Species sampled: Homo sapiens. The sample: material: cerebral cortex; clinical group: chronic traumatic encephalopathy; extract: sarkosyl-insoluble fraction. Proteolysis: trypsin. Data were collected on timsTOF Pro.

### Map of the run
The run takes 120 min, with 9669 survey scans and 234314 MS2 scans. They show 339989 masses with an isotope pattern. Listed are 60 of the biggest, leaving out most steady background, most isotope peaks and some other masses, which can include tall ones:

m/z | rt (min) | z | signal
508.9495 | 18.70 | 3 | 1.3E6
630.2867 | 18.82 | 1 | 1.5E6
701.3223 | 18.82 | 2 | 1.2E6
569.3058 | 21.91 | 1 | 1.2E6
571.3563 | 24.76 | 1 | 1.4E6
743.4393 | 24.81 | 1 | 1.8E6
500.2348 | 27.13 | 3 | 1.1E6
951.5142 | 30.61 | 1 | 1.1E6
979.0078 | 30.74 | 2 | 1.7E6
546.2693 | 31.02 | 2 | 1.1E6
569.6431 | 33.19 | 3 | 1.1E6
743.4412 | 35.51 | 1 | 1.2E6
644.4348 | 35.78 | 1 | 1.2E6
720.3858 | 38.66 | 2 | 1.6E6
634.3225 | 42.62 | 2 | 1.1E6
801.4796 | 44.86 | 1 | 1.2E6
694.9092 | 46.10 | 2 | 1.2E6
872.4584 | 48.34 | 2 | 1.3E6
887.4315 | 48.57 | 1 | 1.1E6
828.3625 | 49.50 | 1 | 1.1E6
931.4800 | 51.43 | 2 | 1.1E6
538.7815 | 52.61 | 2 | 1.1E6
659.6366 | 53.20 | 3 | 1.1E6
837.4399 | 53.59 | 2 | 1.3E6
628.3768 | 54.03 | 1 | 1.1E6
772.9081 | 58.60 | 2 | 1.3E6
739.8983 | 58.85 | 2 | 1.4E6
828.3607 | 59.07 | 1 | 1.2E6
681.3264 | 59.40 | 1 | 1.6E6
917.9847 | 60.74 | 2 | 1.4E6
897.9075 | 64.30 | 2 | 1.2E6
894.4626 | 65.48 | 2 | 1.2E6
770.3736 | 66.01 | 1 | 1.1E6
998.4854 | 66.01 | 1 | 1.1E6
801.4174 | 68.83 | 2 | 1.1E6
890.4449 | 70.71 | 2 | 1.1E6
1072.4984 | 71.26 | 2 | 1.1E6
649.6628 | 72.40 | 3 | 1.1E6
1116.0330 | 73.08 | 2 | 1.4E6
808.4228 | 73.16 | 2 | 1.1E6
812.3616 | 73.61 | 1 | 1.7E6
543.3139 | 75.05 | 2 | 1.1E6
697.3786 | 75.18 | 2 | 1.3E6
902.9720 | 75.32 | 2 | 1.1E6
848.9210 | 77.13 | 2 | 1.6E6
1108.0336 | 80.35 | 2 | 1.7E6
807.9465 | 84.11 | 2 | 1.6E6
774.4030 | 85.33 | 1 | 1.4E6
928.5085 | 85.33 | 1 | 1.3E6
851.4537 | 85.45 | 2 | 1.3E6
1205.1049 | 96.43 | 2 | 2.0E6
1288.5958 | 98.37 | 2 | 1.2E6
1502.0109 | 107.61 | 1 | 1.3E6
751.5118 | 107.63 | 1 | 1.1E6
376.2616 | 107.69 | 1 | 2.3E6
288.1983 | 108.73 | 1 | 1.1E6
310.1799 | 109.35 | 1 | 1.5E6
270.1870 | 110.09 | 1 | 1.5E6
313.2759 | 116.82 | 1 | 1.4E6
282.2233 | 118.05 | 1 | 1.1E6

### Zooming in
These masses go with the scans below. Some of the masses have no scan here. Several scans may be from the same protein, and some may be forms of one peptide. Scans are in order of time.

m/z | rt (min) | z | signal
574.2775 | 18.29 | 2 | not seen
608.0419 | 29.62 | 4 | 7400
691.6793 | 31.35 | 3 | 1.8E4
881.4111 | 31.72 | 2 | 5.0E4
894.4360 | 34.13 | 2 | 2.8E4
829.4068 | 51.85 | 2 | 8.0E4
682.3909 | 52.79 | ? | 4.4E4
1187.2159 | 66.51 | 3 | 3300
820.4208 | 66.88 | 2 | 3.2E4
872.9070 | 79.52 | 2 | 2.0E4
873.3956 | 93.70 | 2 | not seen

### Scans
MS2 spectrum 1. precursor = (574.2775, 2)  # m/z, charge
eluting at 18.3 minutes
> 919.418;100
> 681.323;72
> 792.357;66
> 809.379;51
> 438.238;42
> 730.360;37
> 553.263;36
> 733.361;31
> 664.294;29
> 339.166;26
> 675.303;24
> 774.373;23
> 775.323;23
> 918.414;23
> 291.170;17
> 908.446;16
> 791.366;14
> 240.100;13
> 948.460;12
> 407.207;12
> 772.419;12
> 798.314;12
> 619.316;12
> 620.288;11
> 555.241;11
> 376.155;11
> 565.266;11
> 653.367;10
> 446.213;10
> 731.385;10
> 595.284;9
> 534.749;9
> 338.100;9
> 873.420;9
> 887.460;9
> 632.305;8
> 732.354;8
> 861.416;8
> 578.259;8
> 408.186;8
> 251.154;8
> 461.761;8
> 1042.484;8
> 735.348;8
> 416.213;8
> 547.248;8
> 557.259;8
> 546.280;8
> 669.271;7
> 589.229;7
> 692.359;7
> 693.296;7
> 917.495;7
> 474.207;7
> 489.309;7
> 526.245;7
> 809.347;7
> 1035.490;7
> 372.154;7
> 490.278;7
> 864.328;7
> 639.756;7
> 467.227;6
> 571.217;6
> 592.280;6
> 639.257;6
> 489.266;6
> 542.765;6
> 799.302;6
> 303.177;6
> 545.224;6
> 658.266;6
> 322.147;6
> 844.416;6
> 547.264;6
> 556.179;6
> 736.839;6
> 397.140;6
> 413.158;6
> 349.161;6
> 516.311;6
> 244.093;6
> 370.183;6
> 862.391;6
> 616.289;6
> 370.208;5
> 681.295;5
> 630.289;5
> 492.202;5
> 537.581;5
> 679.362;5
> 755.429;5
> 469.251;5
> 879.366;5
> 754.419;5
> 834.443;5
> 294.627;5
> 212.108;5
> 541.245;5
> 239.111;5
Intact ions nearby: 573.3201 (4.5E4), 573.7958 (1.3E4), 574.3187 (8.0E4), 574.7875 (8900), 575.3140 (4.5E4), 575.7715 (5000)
Peak identities:
mz,ion
240.100,b_2
291.170,y_3
339.166,b_3
372.154,int(QQD)
438.238,y_4
446.213,y_8-NH3²⁺
467.227,b_4
553.263,y_5
565.266,parent-H2O²⁺
578.259,b_5-NH3
595.284,b_5
664.294,y_6-NH3
681.323,y_6
693.296,b_6-NH3
791.366,y_7-H2O
792.357,y_7-NH3
809.379,y_7
908.446,y_8
What it could be: {"(pyro)-EQVQQDFSGK": "75%"}

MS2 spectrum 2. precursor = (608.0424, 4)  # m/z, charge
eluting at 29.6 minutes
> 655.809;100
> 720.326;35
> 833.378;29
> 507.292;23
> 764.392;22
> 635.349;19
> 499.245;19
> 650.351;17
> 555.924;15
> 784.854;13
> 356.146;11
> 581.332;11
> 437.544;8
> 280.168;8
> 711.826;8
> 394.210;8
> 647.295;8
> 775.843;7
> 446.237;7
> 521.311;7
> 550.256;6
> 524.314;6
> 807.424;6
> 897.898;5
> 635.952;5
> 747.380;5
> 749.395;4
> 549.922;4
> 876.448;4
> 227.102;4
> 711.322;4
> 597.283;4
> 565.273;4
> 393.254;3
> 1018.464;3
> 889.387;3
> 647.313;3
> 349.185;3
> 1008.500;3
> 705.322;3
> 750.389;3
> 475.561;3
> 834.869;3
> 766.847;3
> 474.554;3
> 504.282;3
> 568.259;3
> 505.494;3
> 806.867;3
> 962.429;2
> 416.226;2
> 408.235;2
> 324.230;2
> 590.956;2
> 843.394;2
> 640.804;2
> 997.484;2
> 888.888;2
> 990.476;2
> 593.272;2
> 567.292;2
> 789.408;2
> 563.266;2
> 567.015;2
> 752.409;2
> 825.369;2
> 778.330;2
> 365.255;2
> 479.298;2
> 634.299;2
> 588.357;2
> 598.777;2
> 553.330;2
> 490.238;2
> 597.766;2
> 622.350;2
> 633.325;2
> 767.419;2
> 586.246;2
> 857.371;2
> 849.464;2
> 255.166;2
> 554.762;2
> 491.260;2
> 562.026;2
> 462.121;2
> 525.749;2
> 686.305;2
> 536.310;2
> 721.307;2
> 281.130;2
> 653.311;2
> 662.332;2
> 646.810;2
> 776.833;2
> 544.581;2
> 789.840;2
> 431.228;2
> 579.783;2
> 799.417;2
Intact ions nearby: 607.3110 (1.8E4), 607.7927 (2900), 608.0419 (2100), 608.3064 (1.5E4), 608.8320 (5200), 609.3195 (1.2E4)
Peak identities:
mz,ion
227.102,int(EP)
280.168,int(S(-h2o)PI)
281.130,b_4
324.230,int(PII)
356.146,int(EPE)
394.210,b_5
437.544,y_11³⁺
446.237,y_4
479.298,a_6
490.238,y_8-H2O²⁺
499.245,y_8²⁺
507.292,b_6
554.762,y_9-H2O²⁺
555.924,y_14³⁺
581.332,int(PIIQE)
598.777,y_10-NH3²⁺
635.349,b_7
646.810,y_11-H2O²⁺
647.295,y_11-NH3²⁺
655.809,y_11²⁺
686.305,y_6-H2O
711.322,y_12-H2O²⁺
711.826,y_12-NH3²⁺
720.326,y_12²⁺
747.380,b_8-NH3
764.392,b_8
775.843,y_13-H2O²⁺
784.854,y_13²⁺
833.378,y_14²⁺
843.394,y_7-NH3
888.888,y_15-H2O²⁺
889.387,y_15-NH3²⁺
897.898,y_15²⁺
990.476,b_10
997.484,y_8
1018.464,y_17²⁺
What it could be: {"GGS(-h2o)PIIQEPEEPSEHREESSPR": "35%"}

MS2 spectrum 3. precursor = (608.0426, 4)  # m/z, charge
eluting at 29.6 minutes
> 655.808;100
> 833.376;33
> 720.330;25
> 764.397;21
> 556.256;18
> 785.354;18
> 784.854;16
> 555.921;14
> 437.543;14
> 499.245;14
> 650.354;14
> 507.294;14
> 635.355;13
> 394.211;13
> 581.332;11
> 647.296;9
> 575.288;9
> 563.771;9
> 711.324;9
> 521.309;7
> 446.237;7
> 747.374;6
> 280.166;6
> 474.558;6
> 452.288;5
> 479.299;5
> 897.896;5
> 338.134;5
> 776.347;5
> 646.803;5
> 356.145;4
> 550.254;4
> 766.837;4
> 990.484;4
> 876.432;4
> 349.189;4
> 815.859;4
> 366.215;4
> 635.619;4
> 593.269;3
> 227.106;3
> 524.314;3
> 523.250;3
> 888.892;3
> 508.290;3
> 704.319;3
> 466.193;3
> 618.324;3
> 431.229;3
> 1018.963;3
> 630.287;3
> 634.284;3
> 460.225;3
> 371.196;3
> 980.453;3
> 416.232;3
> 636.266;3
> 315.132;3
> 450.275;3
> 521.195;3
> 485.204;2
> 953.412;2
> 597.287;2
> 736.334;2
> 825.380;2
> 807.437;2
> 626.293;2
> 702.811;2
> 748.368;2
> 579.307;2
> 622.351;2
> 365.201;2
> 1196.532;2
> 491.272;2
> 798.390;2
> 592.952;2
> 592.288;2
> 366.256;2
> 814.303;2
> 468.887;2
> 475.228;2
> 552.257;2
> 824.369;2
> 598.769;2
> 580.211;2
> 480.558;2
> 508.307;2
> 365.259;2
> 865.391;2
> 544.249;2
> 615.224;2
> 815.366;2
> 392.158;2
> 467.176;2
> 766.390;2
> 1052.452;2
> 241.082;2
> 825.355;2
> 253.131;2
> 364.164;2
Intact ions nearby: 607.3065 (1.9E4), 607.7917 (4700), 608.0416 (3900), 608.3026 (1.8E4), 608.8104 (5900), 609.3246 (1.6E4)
Peak identities:
mz,ion
280.166,int(S(-h2o)PI)
338.134,int(EPE-H2O)
356.145,int(EPE)
366.215,a_5
371.196,int(IQE)
394.211,b_5
437.543,y_11³⁺
446.237,y_4
452.288,int(PIIQ)
479.299,a_6
480.558,y_12³⁺
499.245,y_8²⁺
507.294,b_6
552.257,int(EHRE)
555.921,y_14³⁺
556.256,y_14³⁺ iso1
563.771,y_9²⁺
575.288,y_5
581.332,int(PIIQE)
598.769,y_10-NH3²⁺
618.324,b_7-NH3
635.355,b_7
646.803,y_11-H2O²⁺
647.296,y_11-NH3²⁺
655.808,y_11²⁺
704.319,y_6
711.324,y_12-H2O²⁺
720.330,y_12²⁺
736.334,int(PSEHRE)
747.374,b_8-NH3
764.397,b_8
776.347,b_15-H2O²⁺
784.854,y_13²⁺
785.354,b_15²⁺
824.369,y_14-H2O²⁺
833.376,y_14²⁺
888.892,y_15-H2O²⁺
897.896,y_15²⁺
953.412,y_16-NH3²⁺
980.453,y_8-NH3
990.484,b_10
1196.532,y_10-NH3
What it could be: {"GGS(-h2o)PIIQEPEEPSEHREESSPR": "80%"}

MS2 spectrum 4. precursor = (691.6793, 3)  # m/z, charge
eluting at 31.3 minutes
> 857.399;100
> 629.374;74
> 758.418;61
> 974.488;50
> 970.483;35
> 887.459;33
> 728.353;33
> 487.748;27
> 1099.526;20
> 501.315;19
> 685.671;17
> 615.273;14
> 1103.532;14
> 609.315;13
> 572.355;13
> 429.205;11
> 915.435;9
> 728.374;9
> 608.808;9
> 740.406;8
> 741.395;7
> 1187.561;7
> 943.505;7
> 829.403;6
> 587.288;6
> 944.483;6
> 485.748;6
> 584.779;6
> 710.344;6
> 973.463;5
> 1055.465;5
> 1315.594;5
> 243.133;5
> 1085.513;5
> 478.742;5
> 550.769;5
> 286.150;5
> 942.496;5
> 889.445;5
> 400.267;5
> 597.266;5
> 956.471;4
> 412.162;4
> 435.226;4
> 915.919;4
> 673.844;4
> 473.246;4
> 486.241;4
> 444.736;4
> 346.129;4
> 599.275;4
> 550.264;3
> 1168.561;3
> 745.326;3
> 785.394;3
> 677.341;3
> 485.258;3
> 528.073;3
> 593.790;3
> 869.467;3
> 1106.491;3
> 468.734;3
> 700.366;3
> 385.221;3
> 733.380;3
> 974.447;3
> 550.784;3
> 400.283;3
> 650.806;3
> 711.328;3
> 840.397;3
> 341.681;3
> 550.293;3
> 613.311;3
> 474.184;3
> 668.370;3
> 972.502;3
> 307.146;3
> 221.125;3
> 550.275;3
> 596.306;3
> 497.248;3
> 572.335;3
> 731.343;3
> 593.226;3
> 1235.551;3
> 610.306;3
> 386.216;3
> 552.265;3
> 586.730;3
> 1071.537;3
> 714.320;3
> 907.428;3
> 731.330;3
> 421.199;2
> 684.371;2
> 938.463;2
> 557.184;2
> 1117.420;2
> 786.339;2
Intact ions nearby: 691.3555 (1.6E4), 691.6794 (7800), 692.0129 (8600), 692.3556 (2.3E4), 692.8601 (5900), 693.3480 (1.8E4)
Peak identities:
mz,ion
243.133,int(EL)
286.150,b_2
386.216,int(GATR)
400.267,y_3
429.205,b_7²⁺
435.226,y_8-H2O²⁺
478.742,y_9-H2O²⁺
485.258,int(ELEL)
485.748,b_8²⁺
487.748,y_9²⁺
501.315,y_4
550.264,b_9²⁺
552.265,y_10²⁺
572.355,y_5
584.779,b_10-H2O²⁺
593.790,b_10²⁺
597.266,b_5-H2O
608.808,y_11²⁺
615.273,b_5
629.374,y_6
685.671,parent-H2O³⁺
700.366,a_6
710.344,b_6-H2O
711.328,b_6-NH3
714.320,b_12-NH3²⁺
728.353,b_6
740.406,y_7-H2O
741.395,y_7-NH3
758.418,y_7
785.394,y_14-H2O²⁺
829.403,a_7
857.399,b_7
887.459,y_8
915.435,b_16²⁺
956.471,y_9-H2O
970.483,b_8
972.502,y_17²⁺
974.488,y_9
1071.537,a_9
1085.513,y_10-H2O
1099.526,b_9
1103.532,y_10
1168.561,b_10-H2O
1315.594,b_11
What it could be: {"ERAEELELESEEGATRPK": "99%"}

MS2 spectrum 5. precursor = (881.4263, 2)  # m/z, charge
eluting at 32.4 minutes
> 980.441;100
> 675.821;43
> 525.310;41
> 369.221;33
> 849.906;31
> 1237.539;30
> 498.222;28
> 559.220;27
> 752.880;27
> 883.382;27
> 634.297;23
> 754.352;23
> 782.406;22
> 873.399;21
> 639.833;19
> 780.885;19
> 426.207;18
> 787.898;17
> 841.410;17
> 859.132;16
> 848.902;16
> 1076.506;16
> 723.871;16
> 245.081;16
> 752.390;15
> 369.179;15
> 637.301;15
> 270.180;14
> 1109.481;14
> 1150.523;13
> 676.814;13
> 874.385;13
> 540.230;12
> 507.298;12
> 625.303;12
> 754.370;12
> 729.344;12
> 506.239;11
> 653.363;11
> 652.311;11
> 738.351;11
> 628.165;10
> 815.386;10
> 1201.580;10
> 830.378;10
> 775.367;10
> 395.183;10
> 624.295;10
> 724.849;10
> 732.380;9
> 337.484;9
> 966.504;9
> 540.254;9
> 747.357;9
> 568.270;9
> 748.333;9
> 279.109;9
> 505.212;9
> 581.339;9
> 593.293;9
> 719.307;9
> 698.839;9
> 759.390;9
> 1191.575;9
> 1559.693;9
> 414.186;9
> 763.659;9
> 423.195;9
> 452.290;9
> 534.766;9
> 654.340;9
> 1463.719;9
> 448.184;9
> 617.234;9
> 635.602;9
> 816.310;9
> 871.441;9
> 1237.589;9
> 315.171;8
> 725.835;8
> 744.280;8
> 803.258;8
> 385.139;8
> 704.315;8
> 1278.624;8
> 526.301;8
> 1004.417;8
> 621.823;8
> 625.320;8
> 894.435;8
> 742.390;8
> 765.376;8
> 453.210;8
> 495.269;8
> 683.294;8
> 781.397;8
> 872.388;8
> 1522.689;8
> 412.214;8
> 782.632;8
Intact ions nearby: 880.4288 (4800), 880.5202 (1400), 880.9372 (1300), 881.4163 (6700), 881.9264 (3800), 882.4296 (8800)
Peak identities:
mz,ion
412.214,b_5
507.298,b_6-H2O
525.310,b_6
540.230,int(PEEPS)
625.303,y_5
653.363,b_7
675.821,y_11²⁺
754.352,y_6
765.376,b_8-NH3
780.885,y_13²⁺
782.406,b_8
815.386,y_14-H2O²⁺
883.382,y_7
980.441,y_8
1109.481,y_9
1237.539,y_10
1463.719,y_12
What it could be: {"GGSPIIQEPEEPSEHR": "99%"}

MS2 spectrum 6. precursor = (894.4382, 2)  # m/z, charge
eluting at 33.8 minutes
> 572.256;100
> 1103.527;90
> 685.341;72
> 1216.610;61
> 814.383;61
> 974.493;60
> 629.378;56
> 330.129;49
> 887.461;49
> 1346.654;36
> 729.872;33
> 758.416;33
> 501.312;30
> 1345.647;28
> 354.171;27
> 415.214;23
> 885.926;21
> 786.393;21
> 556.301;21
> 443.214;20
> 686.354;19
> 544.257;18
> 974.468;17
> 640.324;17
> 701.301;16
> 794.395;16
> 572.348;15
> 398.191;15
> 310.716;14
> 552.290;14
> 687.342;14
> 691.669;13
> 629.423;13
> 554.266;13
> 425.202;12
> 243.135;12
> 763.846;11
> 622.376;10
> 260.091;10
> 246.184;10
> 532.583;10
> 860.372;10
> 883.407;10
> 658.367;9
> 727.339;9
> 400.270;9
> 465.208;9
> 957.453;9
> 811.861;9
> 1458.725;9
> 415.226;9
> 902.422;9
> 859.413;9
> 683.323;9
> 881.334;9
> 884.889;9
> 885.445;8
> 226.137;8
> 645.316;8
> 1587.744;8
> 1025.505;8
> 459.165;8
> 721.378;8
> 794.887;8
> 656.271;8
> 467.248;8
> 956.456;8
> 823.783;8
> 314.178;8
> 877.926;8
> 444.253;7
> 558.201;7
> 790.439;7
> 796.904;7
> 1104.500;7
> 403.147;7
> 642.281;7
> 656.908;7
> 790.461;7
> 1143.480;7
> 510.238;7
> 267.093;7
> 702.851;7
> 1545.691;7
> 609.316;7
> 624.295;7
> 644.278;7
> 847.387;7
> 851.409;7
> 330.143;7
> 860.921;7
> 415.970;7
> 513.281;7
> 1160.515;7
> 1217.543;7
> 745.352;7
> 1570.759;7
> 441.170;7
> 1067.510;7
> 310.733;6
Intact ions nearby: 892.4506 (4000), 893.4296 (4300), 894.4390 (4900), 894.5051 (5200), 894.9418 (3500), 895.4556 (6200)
Relative to scan 4, this peptide measures about 285.15 Da lighter. The peaks in common include scan 4's y_3, y_4, y_5, y_6, y_7, y_8, y_9 and y_10. Moved by the same mass: scan 4's b_7 to 572.256 (b_5 here), b_8 to 685.341 (b_6 here), b_9 to 814.383 (b_7 here).
Peak identities:
mz,ion
243.135,int(EL)
330.129,b_3
400.270,y_3
403.147,int(SEEG)
425.202,b_4-H2O
443.214,b_4
501.312,y_4
544.257,a_5
572.256,b_5
572.348,y_5
629.378,y_6
685.341,b_6
729.872,y_13²⁺
758.416,y_7
763.846,b_14-H2O²⁺
786.393,a_7
794.395,y_14²⁺
814.383,b_7
883.407,b_8-H2O
885.445,parent-H2O²⁺
885.926,parent-NH3²⁺
887.461,y_8
957.453,y_9-NH3
974.493,y_9
1103.527,y_10
1216.610,y_11
1345.647,y_12
1346.654,y_12 iso1
1458.725,y_13
1570.759,y_14-NH3
What it could be: {"AEELELESEEGATRPK": "98%"}

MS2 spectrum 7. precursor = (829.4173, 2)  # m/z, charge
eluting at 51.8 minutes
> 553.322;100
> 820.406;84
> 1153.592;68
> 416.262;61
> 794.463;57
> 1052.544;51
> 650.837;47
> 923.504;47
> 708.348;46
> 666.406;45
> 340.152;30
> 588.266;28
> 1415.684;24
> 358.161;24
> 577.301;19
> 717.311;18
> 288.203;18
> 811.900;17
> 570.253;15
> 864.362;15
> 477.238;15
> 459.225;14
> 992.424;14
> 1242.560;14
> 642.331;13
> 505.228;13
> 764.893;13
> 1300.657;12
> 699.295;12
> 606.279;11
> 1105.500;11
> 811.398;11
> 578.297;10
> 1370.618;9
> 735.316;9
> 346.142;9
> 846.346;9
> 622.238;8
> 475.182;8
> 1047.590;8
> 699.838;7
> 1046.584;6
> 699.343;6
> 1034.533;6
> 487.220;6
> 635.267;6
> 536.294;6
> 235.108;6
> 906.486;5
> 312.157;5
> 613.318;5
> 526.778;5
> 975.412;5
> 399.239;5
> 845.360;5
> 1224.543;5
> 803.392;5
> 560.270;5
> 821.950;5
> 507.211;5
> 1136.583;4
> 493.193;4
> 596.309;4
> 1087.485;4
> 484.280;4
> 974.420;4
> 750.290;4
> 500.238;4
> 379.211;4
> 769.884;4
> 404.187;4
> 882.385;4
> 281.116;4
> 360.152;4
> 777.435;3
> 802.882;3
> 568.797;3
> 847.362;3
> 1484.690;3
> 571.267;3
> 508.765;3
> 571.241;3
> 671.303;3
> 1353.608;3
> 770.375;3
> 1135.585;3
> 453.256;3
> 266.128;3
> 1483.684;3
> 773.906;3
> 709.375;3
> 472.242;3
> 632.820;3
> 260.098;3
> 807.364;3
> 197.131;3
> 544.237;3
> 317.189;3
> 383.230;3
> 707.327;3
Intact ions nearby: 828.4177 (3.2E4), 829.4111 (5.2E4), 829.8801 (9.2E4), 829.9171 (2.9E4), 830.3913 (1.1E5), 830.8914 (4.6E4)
Peak identities:
mz,ion
288.203,y_2
340.152,b_3-H2O
358.161,b_3
379.211,int(QIH)
399.239,y_3-NH3
416.262,y_3
453.256,y_7-H2O²⁺
487.220,b_4-H2O
493.193,int(DFTE)
500.238,int(EEQI)
505.228,b_4
507.211,int(FTEE)
526.778,y_8²⁺
536.294,y_4-NH3
553.322,y_4
568.797,y_9-NH3²⁺
577.301,y_9²⁺
588.266,b_5-H2O
606.279,b_5
642.331,y_10-NH3²⁺
650.837,y_10²⁺
666.406,y_5
699.343,y_11-H2O²⁺
699.838,y_11-NH3²⁺
707.327,a_6
708.348,y_11²⁺
717.311,b_6-H2O
735.316,b_6
764.893,y_12²⁺
777.435,y_6-NH3
794.463,y_6
820.406,parent-H2O²⁺
846.346,b_7-H2O
864.362,b_7
906.486,y_7-NH3
923.504,y_7
974.420,b_8-H2O
992.424,b_8
1034.533,y_8-H2O
1052.544,y_8
1087.485,b_9-H2O
1105.500,b_9
1135.585,y_9-H2O
1136.583,y_9-NH3
1153.592,y_9
1224.543,b_10-H2O
1242.560,b_10
1300.657,y_10
1353.608,b_11-NH3
1370.618,b_11
1415.684,y_11
1483.684,b_12
1484.690,b_12 iso1
What it could be: {"ELDFTEEQIHQIR": "99%"}

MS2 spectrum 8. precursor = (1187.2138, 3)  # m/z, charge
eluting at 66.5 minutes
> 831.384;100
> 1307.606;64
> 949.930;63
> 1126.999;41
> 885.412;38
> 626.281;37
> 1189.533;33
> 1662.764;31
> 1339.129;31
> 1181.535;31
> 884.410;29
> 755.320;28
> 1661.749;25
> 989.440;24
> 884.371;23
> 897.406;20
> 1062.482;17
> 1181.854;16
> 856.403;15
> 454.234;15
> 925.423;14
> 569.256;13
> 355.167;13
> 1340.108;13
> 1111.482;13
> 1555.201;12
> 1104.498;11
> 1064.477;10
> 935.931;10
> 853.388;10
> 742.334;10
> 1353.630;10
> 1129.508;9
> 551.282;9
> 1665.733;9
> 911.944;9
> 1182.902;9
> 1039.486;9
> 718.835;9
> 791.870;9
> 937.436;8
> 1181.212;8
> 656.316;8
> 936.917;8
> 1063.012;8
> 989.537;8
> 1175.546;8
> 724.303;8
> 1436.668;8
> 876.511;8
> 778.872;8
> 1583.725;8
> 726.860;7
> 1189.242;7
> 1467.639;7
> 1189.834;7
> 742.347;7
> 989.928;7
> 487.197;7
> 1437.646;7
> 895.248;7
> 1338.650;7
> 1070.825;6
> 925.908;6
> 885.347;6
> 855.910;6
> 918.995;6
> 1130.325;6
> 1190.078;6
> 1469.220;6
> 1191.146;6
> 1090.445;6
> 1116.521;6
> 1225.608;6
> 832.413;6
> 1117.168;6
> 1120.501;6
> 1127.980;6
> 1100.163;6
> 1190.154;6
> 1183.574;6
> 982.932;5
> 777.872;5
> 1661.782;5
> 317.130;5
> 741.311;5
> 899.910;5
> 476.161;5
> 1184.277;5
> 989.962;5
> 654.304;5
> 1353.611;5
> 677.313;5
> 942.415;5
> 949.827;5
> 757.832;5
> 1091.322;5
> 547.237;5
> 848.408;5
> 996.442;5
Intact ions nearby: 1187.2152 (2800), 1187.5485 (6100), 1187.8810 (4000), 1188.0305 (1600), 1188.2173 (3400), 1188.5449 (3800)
Peak identities:
mz,ion
317.130,int(QGM)
454.234,y_4
547.237,b_10-NH3²⁺
551.282,int(PQEPV)
569.256,y_5
626.281,y_6
654.304,y_12²⁺
718.835,y_13²⁺
724.303,b_7
742.334,b_13²⁺
755.320,y_7
791.870,b_14²⁺
831.384,y_15²⁺
855.910,b_15²⁺
884.371,y_8
884.410,b_16²⁺
925.423,y_17²⁺
949.930,b_17²⁺
989.440,y_18²⁺
989.928,b_18-NH3²⁺
1062.482,b_19²⁺
1070.825,y_29³⁺
1104.498,y_20²⁺
1111.482,y_10
1126.999,b_20²⁺
1175.546,b_21²⁺
1181.212,parent-H2O³⁺
1181.535,parent-NH3³⁺
1307.606,y_12
1338.650,b_24²⁺
1436.668,y_13
1661.749,y_15
1662.764,y_15 iso1
What it could be: {"YVSSEGTEKEEIMVQGMPQEPVNIEEGDGYSK": "99%"}

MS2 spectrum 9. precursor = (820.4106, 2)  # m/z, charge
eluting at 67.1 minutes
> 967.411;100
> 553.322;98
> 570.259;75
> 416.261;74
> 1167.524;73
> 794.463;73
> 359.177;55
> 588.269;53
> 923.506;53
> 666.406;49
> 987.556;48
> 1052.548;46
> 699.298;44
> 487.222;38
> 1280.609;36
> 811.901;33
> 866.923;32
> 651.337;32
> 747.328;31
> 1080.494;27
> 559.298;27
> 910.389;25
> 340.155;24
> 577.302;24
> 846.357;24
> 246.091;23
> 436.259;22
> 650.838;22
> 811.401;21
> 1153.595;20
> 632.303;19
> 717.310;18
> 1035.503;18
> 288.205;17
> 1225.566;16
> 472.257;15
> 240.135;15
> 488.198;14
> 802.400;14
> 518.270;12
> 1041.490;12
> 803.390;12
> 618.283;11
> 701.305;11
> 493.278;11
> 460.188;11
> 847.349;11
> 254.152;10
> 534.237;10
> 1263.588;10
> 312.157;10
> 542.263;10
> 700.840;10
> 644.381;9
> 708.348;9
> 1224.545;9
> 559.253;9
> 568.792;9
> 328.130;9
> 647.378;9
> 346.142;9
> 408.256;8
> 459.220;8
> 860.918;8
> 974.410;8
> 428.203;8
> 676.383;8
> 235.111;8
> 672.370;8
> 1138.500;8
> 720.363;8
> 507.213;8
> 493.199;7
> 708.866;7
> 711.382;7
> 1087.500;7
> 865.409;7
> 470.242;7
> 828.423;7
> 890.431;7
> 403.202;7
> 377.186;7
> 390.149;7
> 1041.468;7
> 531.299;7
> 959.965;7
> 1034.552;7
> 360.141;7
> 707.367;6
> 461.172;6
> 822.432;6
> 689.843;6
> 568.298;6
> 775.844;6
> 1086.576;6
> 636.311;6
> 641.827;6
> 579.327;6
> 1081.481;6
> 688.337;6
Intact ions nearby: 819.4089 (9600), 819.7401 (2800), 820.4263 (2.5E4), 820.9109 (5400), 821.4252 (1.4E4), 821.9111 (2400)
Against scan 7, this peptide measures about 18.01 Da lighter. Recurring here: scan 7's y_5, y_6, y_7, y_8, y_9, y_9²⁺, y_10²⁺ and y_11²⁺. Moved by the same mass: that scan's b_3 to 340.155, b_4 to 487.222, b_5 to 588.269, b_6 to 717.310, b_7 to 846.357.
Peak identities:
mz,ion
288.205,y_2
312.157,a_3
340.155,b_3
360.141,int(TEE)
416.261,y_3
487.222,b_4
488.198,int(TEEQ)
507.213,int(FTEE)
518.270,y_8-NH3²⁺
553.322,y_4
568.298,y_9-H2O²⁺
568.792,y_9-NH3²⁺
570.259,b_5-H2O
577.302,y_9²⁺
588.269,b_5
641.827,y_10-H2O²⁺
650.838,y_10²⁺
651.337,y_10²⁺ iso1
666.406,y_5
699.298,b_6-H2O
708.348,y_11²⁺
717.310,b_6
794.463,y_6
811.401,parent-H2O²⁺
811.901,parent-NH3²⁺
846.357,b_7
923.506,y_7
974.410,b_8
1034.552,y_8-H2O
1052.548,y_8
1087.500,b_9
1153.595,y_9
1224.545,b_10
What it could be: {"(pyro)-ELDFTEEQIHQIR": "75%"}

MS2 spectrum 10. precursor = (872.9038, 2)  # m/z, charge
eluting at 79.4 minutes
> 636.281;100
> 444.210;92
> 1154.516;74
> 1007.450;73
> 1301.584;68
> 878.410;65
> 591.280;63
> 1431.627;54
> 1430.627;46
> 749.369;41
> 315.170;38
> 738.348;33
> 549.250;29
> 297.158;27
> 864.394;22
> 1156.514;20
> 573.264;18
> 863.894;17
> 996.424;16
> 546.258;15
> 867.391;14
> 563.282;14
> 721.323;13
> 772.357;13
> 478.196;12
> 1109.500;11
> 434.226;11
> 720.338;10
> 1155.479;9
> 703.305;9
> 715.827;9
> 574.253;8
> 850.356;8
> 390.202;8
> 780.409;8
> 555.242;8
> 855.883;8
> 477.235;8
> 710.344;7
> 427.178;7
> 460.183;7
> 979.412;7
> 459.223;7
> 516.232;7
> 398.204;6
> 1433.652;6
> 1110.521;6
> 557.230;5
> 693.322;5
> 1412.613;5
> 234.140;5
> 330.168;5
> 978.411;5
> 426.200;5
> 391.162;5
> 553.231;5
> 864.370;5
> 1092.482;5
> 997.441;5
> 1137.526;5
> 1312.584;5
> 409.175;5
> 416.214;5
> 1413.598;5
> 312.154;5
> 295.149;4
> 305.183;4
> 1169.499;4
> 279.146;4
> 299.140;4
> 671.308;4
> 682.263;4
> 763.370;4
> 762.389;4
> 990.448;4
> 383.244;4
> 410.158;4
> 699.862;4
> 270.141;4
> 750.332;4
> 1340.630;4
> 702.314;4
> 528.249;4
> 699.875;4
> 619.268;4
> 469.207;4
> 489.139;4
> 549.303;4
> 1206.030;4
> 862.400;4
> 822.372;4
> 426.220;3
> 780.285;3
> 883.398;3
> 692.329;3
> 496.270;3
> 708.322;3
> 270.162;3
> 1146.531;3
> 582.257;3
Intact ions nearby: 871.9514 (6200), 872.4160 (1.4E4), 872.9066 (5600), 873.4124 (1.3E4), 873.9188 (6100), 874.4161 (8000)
Peak identities:
mz,ion
234.140,y_2
297.158,b_3-H2O
305.183,y_3
312.154,int(SIE-H2O)
315.170,b_3
330.168,int(SIE)
390.202,int(IEF)
416.214,y_4-H2O
426.200,b_4-H2O
427.178,b_4-NH3
434.226,y_4
444.210,b_4
477.235,int(SIEF)
549.250,y_5
553.231,int(EFFE)
563.282,a_5
573.264,b_5-H2O
574.253,b_5-NH3
591.280,b_5
619.268,y_6-NH3
636.281,y_6
715.827,y_12²⁺
720.338,b_6-H2O
721.323,b_6-NH3
738.348,b_6
749.369,y_7
763.370,y_13-H2O²⁺
772.357,y_13²⁺
850.356,b_7-NH3
863.894,parent-H2O²⁺
864.394,parent-NH3²⁺
867.391,b_7
878.410,y_8
978.411,b_8-H2O
979.412,b_8-NH3
996.424,b_8
1007.450,y_9
1092.482,b_9-NH3
1109.500,b_9
1154.516,y_10
1301.584,y_11
1412.613,y_12-H2O
1413.598,y_12-NH3
1430.627,y_12
1431.627,y_12 iso1
What it could be: {"NSIEFFEEISDEASK": "99%"}

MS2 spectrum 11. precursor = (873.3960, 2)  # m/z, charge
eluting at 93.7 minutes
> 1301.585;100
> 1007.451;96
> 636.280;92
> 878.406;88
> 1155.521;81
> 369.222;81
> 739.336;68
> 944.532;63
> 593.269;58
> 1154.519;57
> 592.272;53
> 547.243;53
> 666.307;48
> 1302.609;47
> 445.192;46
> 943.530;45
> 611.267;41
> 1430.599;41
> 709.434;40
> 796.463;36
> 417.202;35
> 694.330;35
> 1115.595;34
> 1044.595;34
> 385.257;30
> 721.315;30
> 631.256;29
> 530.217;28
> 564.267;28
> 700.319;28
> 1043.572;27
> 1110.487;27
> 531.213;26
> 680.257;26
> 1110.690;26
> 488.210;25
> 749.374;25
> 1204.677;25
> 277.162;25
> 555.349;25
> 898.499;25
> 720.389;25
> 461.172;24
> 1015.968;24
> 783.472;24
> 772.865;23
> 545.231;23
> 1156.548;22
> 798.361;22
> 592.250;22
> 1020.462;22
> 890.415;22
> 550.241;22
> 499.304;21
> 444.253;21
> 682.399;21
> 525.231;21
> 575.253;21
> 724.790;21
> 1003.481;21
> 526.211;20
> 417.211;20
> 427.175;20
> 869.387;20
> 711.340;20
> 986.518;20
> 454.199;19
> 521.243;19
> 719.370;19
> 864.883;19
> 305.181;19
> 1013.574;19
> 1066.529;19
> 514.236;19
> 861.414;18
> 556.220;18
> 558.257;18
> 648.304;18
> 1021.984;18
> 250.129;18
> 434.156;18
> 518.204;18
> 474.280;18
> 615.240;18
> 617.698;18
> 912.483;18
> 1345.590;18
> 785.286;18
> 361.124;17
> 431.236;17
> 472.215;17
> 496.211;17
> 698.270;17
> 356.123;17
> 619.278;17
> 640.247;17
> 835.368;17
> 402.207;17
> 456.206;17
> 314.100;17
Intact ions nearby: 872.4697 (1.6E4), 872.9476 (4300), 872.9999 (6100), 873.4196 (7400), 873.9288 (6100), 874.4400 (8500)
Compared with scan 10, this peptide measures about 0.98 Da heavier. Shared peaks include scan 10's y_3, y_6, y_7, y_8, y_9, y_10 and y_11. Moved by the same mass: that scan's b_4 to 445.192, b_6 to 739.336, b_9 to 1110.487.
Peak identities:
mz,ion
305.181,y_3
417.202,y_4-NH3
427.175,b_4-H2O
445.192,b_4
636.280,y_6
721.315,b_6-H2O
739.336,b_6
749.374,y_7
864.883,parent-NH3²⁺
878.406,y_8
1007.451,y_9
1110.487,b_9
1154.519,y_10
1155.521,y_10 iso1
1301.585,y_11
What it could be: {"N(deam)SIEFFEEISDEASK": "95%"}

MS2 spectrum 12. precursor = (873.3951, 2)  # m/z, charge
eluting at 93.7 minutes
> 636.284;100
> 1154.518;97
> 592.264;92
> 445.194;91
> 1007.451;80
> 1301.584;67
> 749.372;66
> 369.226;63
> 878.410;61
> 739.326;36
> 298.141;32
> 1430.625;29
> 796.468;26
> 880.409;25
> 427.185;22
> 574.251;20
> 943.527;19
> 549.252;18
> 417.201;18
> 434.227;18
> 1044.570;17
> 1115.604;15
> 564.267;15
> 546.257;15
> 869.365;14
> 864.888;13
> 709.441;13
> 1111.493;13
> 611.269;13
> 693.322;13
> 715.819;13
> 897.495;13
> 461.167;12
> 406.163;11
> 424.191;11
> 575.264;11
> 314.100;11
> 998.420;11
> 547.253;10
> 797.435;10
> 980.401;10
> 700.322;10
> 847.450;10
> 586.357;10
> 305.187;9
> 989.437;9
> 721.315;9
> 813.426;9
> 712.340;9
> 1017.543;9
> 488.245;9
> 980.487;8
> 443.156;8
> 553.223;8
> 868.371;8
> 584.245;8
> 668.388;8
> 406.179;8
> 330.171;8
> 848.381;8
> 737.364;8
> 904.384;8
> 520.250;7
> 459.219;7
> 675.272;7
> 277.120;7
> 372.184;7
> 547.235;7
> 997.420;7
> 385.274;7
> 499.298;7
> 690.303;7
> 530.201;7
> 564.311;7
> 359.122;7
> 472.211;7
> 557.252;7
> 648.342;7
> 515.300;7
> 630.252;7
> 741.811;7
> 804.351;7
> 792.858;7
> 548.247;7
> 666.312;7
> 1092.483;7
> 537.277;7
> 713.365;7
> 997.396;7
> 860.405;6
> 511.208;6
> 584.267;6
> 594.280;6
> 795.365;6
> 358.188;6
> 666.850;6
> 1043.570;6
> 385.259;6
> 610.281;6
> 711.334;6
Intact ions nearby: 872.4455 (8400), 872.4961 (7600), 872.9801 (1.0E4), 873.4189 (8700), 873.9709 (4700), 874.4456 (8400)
Same precursor as scan 11 and at about the same time. Shared peaks include scan 11's b_6, y_3, y_6, y_7, y_8, y_9, y_10 and y_11.
Peak identities:
mz,ion
277.120,int(EF)
298.141,b_3-H2O
305.187,y_3
406.163,int(FEE)
417.201,y_4-NH3
427.185,b_4-H2O
434.227,y_4
445.194,b_4
549.252,y_5
564.267,a_5
574.251,b_5-H2O
592.264,b_5
636.284,y_6
711.334,a_6
715.819,y_12²⁺
721.315,b_6-H2O
739.326,b_6
749.372,y_7
860.405,y_8-H2O
864.888,parent-NH3²⁺
868.371,b_7
878.410,y_8
980.401,b_8-NH3
989.437,y_9-H2O
997.420,b_8
1007.451,y_9
1092.483,b_9-H2O
1154.518,y_10
1301.584,y_11
1430.625,y_12
What it could be: {"N(deam)SIEFFEEISDEASK": "99%"}

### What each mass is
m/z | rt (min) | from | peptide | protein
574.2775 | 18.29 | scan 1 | (pyro)-EQVQQDFSGK (uncertain) | ANK2, if the peptide is right
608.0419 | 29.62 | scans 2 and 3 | GGS(-h2o)PIIQEPEEPSEHREESSPR (uncertain) | ANK2, if the peptide is right
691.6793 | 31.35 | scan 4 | ERAEELELESEEGATRPK | ANK2
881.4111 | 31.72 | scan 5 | GGSPIIQEPEEPSEHR | ANK2
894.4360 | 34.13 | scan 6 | AEELELESEEGATRPK | ANK2
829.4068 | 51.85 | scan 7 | ELDFTEEQIHQIR | ANK2
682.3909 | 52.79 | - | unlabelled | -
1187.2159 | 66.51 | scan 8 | YVSSEGTEKEEIMVQGMPQEPVNIEEGDGYSK | ANK2
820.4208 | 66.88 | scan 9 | (pyro)-ELDFTEEQIHQIR (uncertain) | ANK2, if the peptide is right
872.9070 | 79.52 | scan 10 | NSIEFFEEISDEASK | ANK2
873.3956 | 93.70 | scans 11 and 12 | N(deam)SIEFFEEISDEASK | ANK2

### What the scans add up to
- Scans 4, 5, 6, 7, 8, 10, 11 and 12: 6 peptides of Ankyrin-2 (ANK2, Q01484). These scans cover residues 3419-3436, 3473-3487, 3590-3602, 3821-3836 and 3907-3938 of its 3957 residues. Scans 1, 2, 3 and 9 may belong here too.